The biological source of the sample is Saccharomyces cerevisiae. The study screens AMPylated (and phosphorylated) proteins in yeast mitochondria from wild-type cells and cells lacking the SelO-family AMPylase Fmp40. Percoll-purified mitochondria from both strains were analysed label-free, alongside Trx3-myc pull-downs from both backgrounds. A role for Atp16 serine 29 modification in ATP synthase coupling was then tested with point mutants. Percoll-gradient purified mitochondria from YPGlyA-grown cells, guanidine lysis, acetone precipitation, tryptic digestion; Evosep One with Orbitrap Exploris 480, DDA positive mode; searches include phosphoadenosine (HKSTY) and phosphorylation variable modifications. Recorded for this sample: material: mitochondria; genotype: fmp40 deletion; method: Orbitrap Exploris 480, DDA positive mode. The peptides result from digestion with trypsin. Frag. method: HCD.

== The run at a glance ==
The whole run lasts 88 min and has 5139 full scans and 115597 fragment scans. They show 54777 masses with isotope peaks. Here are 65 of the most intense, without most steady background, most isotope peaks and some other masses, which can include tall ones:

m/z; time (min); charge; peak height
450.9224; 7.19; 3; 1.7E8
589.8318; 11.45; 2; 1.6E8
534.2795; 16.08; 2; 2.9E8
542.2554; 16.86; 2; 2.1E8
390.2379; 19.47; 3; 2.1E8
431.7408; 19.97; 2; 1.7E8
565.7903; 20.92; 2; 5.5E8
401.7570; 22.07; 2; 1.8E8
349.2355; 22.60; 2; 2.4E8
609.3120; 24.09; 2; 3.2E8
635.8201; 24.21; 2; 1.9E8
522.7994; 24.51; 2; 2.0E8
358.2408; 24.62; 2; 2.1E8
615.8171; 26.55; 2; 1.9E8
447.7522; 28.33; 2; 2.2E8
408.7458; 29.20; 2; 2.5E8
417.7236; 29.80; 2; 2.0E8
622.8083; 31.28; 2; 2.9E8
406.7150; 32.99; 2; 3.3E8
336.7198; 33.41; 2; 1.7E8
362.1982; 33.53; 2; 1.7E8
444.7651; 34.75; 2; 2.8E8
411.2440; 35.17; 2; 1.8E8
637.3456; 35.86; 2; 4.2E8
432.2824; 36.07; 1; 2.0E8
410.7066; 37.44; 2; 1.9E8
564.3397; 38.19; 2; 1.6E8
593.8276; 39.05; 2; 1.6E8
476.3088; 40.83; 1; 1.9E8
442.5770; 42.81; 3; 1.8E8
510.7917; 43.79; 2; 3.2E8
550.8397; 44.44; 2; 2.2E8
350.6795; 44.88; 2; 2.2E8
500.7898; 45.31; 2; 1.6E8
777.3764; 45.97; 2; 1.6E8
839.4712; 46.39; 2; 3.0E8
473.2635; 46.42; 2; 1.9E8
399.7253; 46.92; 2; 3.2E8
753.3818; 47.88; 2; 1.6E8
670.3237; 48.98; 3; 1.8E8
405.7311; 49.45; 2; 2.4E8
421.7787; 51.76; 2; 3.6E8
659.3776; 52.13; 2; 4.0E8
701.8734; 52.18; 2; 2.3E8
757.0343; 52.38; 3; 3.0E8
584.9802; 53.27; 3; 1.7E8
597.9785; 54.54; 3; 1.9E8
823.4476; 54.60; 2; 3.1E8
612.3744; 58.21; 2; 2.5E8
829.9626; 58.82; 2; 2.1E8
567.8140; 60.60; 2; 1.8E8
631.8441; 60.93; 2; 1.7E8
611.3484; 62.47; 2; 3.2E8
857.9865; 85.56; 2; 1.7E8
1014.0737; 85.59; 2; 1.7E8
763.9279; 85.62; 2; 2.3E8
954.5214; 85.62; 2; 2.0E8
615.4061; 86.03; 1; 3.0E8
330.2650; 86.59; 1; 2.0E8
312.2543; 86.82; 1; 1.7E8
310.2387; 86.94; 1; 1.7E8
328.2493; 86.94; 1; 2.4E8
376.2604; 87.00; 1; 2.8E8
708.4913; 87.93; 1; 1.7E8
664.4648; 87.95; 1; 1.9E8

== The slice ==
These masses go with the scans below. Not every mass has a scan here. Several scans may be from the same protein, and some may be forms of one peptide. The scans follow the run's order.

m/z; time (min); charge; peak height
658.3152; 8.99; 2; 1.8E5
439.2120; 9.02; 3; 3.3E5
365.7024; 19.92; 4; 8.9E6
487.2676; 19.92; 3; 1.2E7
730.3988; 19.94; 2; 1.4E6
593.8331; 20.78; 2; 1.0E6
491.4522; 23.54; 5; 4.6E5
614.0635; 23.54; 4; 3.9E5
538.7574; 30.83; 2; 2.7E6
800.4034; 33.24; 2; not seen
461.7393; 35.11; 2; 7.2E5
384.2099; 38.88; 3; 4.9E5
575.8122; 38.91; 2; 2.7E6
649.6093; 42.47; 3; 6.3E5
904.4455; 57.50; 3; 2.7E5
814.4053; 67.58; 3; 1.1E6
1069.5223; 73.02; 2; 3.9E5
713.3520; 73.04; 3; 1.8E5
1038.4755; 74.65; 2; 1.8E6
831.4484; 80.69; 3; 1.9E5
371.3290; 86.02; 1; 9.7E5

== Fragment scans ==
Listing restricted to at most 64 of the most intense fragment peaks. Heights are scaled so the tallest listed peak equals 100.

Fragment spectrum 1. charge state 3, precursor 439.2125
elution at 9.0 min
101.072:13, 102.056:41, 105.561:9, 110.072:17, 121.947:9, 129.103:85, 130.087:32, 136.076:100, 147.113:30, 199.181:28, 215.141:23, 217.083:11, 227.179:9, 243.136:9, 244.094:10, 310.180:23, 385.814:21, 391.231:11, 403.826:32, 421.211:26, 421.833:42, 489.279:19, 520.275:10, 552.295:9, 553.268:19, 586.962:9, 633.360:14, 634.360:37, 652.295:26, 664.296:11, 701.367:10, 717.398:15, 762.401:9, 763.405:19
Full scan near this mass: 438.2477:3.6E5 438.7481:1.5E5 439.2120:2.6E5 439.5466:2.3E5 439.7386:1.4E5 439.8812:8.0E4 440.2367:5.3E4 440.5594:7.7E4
Possible identities:
- YKVENEDQYK [95%]
Protein: Cytochrome c oxidase subunit 6, mitochondrial (COX6, P00427)
Peak assignments: imm. Y (136.076), y1-H2O (129.103), imm. E (102.056), y1-NH3 (130.087), y1 (147.113), y3-NH3 (421.211), y2 (310.180), y4 (553.268), imm. Q (101.072), b3 (391.231), y5-H2O (664.296), b4 (520.275)

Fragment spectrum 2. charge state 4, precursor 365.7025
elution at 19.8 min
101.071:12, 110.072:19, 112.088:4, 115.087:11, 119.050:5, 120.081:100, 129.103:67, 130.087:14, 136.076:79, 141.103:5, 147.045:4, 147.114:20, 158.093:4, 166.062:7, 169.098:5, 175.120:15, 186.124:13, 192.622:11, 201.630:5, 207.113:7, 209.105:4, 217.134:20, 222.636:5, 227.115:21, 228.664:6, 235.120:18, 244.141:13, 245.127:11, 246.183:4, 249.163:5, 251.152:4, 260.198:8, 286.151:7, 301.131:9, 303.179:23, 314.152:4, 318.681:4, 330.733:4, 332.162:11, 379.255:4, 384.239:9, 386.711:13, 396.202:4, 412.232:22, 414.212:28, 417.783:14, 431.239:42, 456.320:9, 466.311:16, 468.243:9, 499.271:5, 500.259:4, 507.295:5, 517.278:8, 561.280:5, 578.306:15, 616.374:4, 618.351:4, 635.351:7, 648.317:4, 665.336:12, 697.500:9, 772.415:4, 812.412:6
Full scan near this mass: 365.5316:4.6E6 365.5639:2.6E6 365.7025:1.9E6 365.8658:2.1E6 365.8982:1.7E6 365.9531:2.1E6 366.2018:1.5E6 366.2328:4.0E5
Possible identities:
- SRPAIYHQFNVK [99%]
Protein: Large ribosomal subunit protein bL31m (MRPL36, P36531)
Peak assignments: imm. F (120.081), imm. Y (136.076), y1-H2O (129.103), b4 (412.232), b2-NH3 (227.115), y1 (147.114), imm. H (110.072), y1-NH3 (130.087), y6(2+) (386.711), b2 (244.141), imm. Q (101.071), y7(2+) (468.243), a4 (384.239), y5 (635.351), y4 (507.295), y6 (772.415), imm. R-NH3 (112.088), y2 (246.183)
Likely interfering peptide: GKPFSFQQR (3+), giving y1 (175.120), b2 (186.124), y2 (303.179), y3 (431.239), b5 (517.278), y4 (578.306), y5 (665.336), y6 (812.412)

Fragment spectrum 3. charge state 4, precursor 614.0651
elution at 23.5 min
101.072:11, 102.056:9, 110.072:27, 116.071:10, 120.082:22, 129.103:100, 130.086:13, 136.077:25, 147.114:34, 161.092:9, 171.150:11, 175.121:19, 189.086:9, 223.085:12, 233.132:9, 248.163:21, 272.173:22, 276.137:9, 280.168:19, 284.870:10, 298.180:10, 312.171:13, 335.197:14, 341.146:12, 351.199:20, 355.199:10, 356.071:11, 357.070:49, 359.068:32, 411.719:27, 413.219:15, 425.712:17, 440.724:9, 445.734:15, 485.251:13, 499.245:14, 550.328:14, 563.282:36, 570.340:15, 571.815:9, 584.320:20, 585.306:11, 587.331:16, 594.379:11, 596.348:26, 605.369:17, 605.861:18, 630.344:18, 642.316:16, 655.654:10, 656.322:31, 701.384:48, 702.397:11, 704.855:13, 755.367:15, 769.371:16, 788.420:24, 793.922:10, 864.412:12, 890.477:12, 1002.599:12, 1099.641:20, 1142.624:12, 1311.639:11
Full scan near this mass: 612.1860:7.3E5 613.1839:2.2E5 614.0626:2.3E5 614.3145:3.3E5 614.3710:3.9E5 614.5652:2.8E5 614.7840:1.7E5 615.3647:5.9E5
Possible identities:
- KRPSDEHFQWPEKSPDQITK [99%]
Protein: Protein FMP25, mitochondrial (FMP25, Q08023)
Peak assignments: y1-H2O (129.103), y6 (701.384), b9(2+) (563.282), y1 (147.114), b10(2+) (656.322), imm. H (110.072), y7 (788.420), imm. F (120.082), y2 (248.163), y6(2+) (351.199), b5 (584.320), b7(2+) (425.712), b12(2+) (769.371), b8(2+) (499.245), b11(2+) (704.855), y1-NH3 (130.086), int(PDQ) (341.146), y10 (1142.624), imm. Q (101.072), b10 (1311.639), y2-NH3(2+) (116.071), int(PEK) (355.199), b16(3+) (655.654), y10(2+) (571.815), imm. E (102.056)

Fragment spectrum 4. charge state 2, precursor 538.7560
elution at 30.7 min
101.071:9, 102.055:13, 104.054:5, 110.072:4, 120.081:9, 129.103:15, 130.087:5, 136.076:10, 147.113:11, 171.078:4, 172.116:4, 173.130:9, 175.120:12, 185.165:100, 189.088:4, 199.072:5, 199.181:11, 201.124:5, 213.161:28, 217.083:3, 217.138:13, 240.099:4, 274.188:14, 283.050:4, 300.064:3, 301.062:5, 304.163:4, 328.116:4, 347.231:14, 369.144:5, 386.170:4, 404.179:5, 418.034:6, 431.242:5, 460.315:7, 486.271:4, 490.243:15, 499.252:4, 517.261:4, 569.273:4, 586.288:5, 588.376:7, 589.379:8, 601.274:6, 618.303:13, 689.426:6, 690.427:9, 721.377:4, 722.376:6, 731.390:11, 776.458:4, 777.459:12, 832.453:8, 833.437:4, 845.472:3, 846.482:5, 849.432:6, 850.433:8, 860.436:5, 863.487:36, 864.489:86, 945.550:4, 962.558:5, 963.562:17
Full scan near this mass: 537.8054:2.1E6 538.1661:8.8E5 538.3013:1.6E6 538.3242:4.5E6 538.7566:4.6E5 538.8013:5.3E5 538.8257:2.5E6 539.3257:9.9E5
Possible identities:
- ESELQWER [90%]
Protein: Protein FMP25, mitochondrial (FMP25, Q08023)
Peak assignments: y3 (490.243), a1 (102.055), y4 (618.303), y1 (175.120), y5 (731.390), imm. Q (101.071), y4-NH3 (601.274), b2-H2O (199.072), y6 (860.436), y2 (304.163), b3-H2O (328.116), a2 (189.088), b2 (217.083)
Likely interfering peptide: IVSSTGALSLK (2+), giving y1 (147.113), b2 (213.161), y3 (347.231), y4 (460.315), y6 (588.376), y7 (689.426), y8 (776.458), y9 (863.487), y10 (962.558)

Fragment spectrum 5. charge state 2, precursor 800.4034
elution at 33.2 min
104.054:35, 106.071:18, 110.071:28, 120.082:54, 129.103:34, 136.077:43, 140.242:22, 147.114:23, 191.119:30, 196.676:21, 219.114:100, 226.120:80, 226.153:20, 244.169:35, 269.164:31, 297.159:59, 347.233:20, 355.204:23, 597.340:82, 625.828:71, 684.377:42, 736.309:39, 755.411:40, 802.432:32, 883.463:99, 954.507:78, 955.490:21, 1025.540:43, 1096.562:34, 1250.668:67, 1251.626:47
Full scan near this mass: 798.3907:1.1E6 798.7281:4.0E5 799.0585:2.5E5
Possible identities:
- FAMPGAAAGAASPQQPK [99%]
Protein: Mitochondrial import receptor subunit TOM6 (TOM6, P33448)
Peak assignments: b2 (219.114), y9 (883.463), y5 (597.340), int(PQ) (226.120), y10 (954.507), y14(2+) (625.828), y14 (1250.668), int(PGAA) (297.159), imm. F (120.082), y11 (1025.540), y6 (684.377), y7 (755.411), imm. M (104.054), y2 (244.169), y12 (1096.562), y1-H2O (129.103), a2 (191.119), y1 (147.114), y3-NH3 (355.204)

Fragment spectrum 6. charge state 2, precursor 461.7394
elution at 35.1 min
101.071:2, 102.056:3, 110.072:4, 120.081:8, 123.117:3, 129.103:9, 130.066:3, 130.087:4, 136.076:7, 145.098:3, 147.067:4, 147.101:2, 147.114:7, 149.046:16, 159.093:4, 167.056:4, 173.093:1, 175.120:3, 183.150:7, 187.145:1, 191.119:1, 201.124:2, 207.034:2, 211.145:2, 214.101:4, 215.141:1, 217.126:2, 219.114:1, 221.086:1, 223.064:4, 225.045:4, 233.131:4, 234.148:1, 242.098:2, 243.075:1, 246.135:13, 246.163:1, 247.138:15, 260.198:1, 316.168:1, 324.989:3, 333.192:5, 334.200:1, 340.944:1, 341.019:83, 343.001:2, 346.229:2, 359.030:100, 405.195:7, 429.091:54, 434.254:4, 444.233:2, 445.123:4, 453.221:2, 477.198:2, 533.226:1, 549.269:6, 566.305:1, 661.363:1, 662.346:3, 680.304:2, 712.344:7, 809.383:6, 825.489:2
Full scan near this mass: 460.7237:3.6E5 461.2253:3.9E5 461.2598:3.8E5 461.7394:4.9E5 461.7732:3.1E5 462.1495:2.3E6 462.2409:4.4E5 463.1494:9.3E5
Possible identities:
- LPYSEWK [90%]
Protein: Acetyl-CoA carboxylase (ACC1, Q00955)
Peak assignments: y1-H2O (129.103), y6(2+) (405.195), imm. Y (136.076), y1 (147.114), a2 (183.150), y5 (712.344), y6 (809.383), y4 (549.269), y2 (333.192), y1-NH3 (130.087), imm. W (159.093), imm. E (102.056), b2 (211.145), precursor-NH3(2+) (453.221), y3-H2O (444.233), y2-NH3 (316.168)

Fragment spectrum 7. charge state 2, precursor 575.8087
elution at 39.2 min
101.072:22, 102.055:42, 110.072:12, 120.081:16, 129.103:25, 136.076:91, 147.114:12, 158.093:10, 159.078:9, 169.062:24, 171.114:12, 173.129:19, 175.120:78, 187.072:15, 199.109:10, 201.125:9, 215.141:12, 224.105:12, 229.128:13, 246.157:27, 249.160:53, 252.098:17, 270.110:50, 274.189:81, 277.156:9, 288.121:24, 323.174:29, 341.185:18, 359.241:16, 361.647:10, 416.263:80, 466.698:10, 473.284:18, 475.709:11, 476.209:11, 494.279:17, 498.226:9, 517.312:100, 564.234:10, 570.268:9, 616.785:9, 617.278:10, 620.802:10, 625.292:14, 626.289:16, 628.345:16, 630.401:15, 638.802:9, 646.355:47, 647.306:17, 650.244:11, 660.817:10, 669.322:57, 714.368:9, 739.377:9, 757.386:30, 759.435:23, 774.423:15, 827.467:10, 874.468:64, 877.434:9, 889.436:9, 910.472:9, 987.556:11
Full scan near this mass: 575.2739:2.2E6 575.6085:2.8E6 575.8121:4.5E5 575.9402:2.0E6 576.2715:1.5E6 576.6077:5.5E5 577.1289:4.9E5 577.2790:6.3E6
Possible identities:
- YLDELKDVR [99%]
Protein: Cytochrome c oxidase subunit 6, mitochondrial (COX6, P00427)
Peak assignments: y4 (517.312), imm. Y (136.076), y2 (274.189), y1 (175.120), y7 (874.468), a2 (249.160), imm. E (102.055), y6 (759.435), y8(2+) (494.279), y5 (630.401), y8 (987.556), y1-NH3 (158.093), b7 (877.434), b2 (277.156)

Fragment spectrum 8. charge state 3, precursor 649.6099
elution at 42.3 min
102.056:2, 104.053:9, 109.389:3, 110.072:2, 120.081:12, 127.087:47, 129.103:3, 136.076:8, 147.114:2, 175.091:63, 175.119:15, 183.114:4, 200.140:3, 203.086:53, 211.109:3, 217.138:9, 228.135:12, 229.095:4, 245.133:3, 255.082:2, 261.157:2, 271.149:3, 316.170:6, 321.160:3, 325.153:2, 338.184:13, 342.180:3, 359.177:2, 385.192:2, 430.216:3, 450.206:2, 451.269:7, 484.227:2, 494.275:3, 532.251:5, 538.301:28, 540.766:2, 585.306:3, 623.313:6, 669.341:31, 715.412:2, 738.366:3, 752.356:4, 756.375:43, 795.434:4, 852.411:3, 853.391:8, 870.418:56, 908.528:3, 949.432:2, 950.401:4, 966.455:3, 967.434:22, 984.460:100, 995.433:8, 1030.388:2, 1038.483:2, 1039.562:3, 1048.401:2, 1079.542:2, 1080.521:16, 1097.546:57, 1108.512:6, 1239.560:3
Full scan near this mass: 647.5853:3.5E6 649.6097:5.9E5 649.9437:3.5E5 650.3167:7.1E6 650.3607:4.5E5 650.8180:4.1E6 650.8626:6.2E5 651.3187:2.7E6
Possible identities:
- YSDAHDEETFEEFTAR [90%]
Protein: Cytochrome c oxidase subunit 6, mitochondrial (COX6, P00427)
Peak assignments: y1 (175.119), imm. F (120.081), imm. Y (136.076), y5 (623.313), y6 (752.356), y4 (494.275), imm. H (110.072), b9 (1048.401), b9-H2O (1030.388), imm. E (102.056)
Likely interfering peptide: AMLNNSMSLYR (2+), giving b2 (203.086), b3 (316.170), y2 (338.184), b4 (430.216), y3 (451.269), y4 (538.301), y5 (669.341), y6 (756.375), y7 (870.418), y8 (984.460), y9 (1097.546)

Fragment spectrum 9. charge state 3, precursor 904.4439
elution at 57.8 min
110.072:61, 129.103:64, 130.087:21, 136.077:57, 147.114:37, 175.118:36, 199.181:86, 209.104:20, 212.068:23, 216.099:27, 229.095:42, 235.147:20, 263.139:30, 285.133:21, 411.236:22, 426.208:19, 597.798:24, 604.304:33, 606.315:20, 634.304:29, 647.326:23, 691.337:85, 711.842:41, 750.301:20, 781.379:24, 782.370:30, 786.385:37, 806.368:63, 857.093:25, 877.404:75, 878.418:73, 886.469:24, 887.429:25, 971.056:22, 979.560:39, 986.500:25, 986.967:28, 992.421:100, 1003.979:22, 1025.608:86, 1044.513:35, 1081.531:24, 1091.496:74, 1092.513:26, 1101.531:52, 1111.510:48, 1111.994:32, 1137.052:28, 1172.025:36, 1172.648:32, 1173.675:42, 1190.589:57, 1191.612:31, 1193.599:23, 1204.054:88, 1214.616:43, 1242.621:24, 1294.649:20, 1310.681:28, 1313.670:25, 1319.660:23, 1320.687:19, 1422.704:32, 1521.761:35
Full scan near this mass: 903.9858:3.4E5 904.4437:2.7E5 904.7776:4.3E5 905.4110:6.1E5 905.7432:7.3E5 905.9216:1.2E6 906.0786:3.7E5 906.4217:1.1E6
Possible identities:
- NNPLWNPSRDDLVVVDAN[+0.9840]SGGSLDR [99%]
Protein: Large ribosomal subunit protein bL31m (MRPL36, P36531)
Peak assignments: y10 (992.421), y7 (691.337), y9 (877.404), y11 (1091.496), y8 (806.368), b21(2+) (1111.510), b2 (229.095), b12(2+) (711.842), y1 (175.118), b13 (1521.761), y6 (604.304), b12 (1422.704), y21(2+) (1137.052), y19(2+) (986.967), b10(2+) (597.798), y22(2+) (1193.599), b2-NH3 (212.068)

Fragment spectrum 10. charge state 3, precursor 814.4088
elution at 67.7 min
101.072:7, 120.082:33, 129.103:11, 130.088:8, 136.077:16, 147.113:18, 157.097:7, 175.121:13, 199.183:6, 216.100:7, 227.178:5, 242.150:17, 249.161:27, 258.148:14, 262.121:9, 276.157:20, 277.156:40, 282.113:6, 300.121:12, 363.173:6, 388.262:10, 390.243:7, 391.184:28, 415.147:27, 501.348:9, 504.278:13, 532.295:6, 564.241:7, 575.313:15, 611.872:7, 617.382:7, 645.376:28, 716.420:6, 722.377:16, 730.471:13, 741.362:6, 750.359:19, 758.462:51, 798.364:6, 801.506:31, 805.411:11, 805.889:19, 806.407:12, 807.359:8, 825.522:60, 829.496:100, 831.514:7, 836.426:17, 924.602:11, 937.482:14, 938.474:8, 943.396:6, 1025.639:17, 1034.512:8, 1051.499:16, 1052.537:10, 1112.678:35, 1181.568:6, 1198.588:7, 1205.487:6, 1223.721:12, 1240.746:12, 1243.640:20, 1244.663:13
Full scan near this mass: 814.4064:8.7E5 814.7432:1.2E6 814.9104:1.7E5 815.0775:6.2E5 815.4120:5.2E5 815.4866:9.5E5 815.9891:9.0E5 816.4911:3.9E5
Possible identities:
- FRDILLAPSDDFNTNFAIDEK [99%]
Protein: Protein FMP25, mitochondrial (FMP25, Q08023)
Peak assignments: b7 (829.496), b6 (758.462), imm. F (120.082), a7 (801.506), y3 (391.184), b5 (645.376), int(PSDD) (415.147), b11 (1243.640), y2 (276.157), y1 (147.113), y7 (836.426), y9 (1051.499), y6 (722.377), y5 (575.313), y2-H2O (258.148), y8 (937.482), a6 (730.471), y4 (504.278), int(PSD) (300.121), y1-H2O (129.103), y1-NH3 (130.088), a5 (617.382), y10 (1198.588), y10-NH3 (1181.568), b4 (532.295), int(PSD-H2O) (282.113), y14-NH3(2+) (798.364)

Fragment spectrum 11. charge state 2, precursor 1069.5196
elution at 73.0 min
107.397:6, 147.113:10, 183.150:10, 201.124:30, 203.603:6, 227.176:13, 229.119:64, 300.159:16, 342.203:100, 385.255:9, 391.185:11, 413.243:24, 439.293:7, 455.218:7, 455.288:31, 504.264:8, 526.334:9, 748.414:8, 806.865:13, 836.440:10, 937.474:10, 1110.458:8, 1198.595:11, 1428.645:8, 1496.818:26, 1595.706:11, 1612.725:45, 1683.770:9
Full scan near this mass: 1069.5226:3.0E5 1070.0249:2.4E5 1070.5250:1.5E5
Against scan 10, this peptide measures about 303.18 Da lighter. Recurring here: scan 10's y1, y3, y8 and y10. Moved by the same mass: that scan's b4 to 229.119 (b2 here), b5 to 342.203 (b3 here), b6 to 455.288 (b4 here).
Possible identities:
- DILLAPSDDFNTNFAIDEK [99%]
Protein: Protein FMP25, mitochondrial (FMP25, Q08023)
Peak assignments: b3 (342.203), b2 (229.119), y14 (1612.725), b4 (455.288), a2 (201.124), int(AID) (300.159), y14(2+) (806.865), int(IL) (227.176), y14-NH3 (1595.706), y3 (391.185), y10 (1198.595), y8 (937.474), y1 (147.113), b5 (526.334), y15 (1683.770), y12 (1428.645), y4 (504.264)

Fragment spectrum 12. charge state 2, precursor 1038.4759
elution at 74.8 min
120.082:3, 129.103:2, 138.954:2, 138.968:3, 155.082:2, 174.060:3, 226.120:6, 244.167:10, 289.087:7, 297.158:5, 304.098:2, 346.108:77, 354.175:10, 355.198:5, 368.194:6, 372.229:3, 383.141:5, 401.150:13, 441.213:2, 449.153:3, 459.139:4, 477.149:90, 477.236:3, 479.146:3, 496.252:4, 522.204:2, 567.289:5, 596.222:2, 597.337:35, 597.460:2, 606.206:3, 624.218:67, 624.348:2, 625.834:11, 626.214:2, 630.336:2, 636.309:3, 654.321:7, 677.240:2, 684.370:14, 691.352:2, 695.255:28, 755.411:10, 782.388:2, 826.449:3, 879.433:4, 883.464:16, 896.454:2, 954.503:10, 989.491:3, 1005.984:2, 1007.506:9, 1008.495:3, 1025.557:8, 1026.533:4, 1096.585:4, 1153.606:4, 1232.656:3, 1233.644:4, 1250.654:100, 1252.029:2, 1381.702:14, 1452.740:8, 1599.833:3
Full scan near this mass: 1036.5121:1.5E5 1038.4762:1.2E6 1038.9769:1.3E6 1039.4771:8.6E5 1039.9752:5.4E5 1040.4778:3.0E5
Against scan 5, this peptide measures about 476.14 Da heavier. Shared peaks include scan 5's y6, y7, y9, y10, y11, y12, y14 and y14(2+). Moved by the same mass: scan 5's b2 to 695.255 (b6 here).
Possible identities:
- [+42.0106]-MDGMFAMPGAAAGAASPQQPK [99%]
Protein: Mitochondrial import receptor subunit TOM6 (TOM6, P33448)
Peak assignments: y14 (1250.654), b4 (477.149), b3 (346.108), b5 (624.218), y5 (597.337), b6 (695.255), y9 (883.464), y15 (1381.702), y6 (684.370), y14(2+) (625.834), y10 (954.503), y2 (244.167), y7 (755.411), y11 (1025.557), y16 (1452.740), b2 (289.087), int(PQ) (226.120), int(PGAAA) (368.194), int(PGAA) (297.158), y3-NH3 (355.198), y13 (1153.606), y14-NH3 (1233.644), y12 (1096.585), b4-H2O (459.139), a4 (449.153), y8 (826.449), y3 (372.229), imm. F (120.082), b1 (174.060), y14-H2O (1232.656), b5-H2O (606.206), b6-H2O (677.240), y15(2+) (691.352), int(PG) (155.082), y1-H2O (129.103), a5 (596.222), int(SPQQ) (441.213), int(DGM) (304.098)

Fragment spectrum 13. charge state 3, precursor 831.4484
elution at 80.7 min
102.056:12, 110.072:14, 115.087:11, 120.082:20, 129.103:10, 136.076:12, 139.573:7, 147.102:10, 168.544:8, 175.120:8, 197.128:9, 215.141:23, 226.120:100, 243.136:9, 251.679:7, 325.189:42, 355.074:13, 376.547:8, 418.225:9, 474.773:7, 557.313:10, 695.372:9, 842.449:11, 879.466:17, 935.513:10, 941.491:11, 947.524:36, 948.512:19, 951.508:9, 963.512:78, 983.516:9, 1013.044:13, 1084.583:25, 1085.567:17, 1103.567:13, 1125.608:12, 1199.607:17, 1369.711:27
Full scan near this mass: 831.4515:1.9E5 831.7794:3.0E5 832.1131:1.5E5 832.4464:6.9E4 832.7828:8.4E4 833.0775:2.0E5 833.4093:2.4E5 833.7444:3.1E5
Possible identities:
- EIPQVPAFQLGIDHPGVYIWGR [90%]
Protein: Protein FMP25, mitochondrial (FMP25, Q08023)
Peak assignments: int(PQ) (226.120), y17(2+) (963.512), int(PQV) (325.189), y8 (947.524), y12 (1369.711), y9 (1084.583), a2 (215.141), imm. F (120.082), y15(2+) (879.466), y10 (1199.607), imm. H (110.072), y18(2+) (1013.044), imm. Y (136.076), a1 (102.056), y20(2+) (1125.608), int(PAFQL) (557.313), b2 (243.136), y3 (418.225), int(VP) (197.128), y1 (175.120)

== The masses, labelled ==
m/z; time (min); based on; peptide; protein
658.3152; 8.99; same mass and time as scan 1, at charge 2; YKVENEDQYK; COX6
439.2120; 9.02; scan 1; YKVENEDQYK; COX6
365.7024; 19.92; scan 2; SRPAIYHQFNVK; MRPL36
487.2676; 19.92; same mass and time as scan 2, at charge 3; SRPAIYHQFNVK; MRPL36
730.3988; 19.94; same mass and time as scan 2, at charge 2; SRPAIYHQFNVK; MRPL36
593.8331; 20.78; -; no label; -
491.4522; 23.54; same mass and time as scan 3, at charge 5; KRPSDEHFQWPEKSPDQITK; FMP25
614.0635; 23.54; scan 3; KRPSDEHFQWPEKSPDQITK; FMP25
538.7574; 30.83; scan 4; ESELQWER; FMP25
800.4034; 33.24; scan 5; FAMPGAAAGAASPQQPK; TOM6
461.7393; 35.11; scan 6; LPYSEWK; ACC1
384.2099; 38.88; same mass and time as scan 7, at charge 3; YLDELKDVR; COX6
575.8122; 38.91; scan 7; YLDELKDVR; COX6
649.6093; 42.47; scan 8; YSDAHDEETFEEFTAR; COX6
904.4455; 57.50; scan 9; NNPLWNPSRDDLVVVDAN[+0.9840]SGGSLDR; MRPL36
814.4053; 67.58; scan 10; FRDILLAPSDDFNTNFAIDEK; FMP25
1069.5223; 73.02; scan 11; DILLAPSDDFNTNFAIDEK; FMP25
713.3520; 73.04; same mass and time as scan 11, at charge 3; DILLAPSDDFNTNFAIDEK; FMP25
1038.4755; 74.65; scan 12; [+42.0106]-MDGMFAMPGAAAGAASPQQPK; TOM6
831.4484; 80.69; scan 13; EIPQVPAFQLGIDHPGVYIWGR; FMP25
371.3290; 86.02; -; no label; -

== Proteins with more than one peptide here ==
- Scans 1, 7 and 8: 3 peptides of Cytochrome c oxidase subunit 6, mitochondrial (COX6, P00427). These scans cover residues 40-55, 113-122 and 124-132 of its 148 residues.
- Scans 2 and 9: 2 peptides of Large ribosomal subunit protein bL31m (MRPL36, P36531). These scans cover residues 37-48 and 76-100 of its 177 residues.
- Scans 3, 4, 10, 11 and 13: 5 peptides of Protein FMP25, mitochondrial (FMP25, Q08023). These scans cover residues 50-77, 146-167 and 187-207 of its 583 residues.
- Scans 5 and 12: 2 peptides of Mitochondrial import receptor subunit TOM6 (TOM6, P33448). These scans cover residues 1-21 of its 61 residues.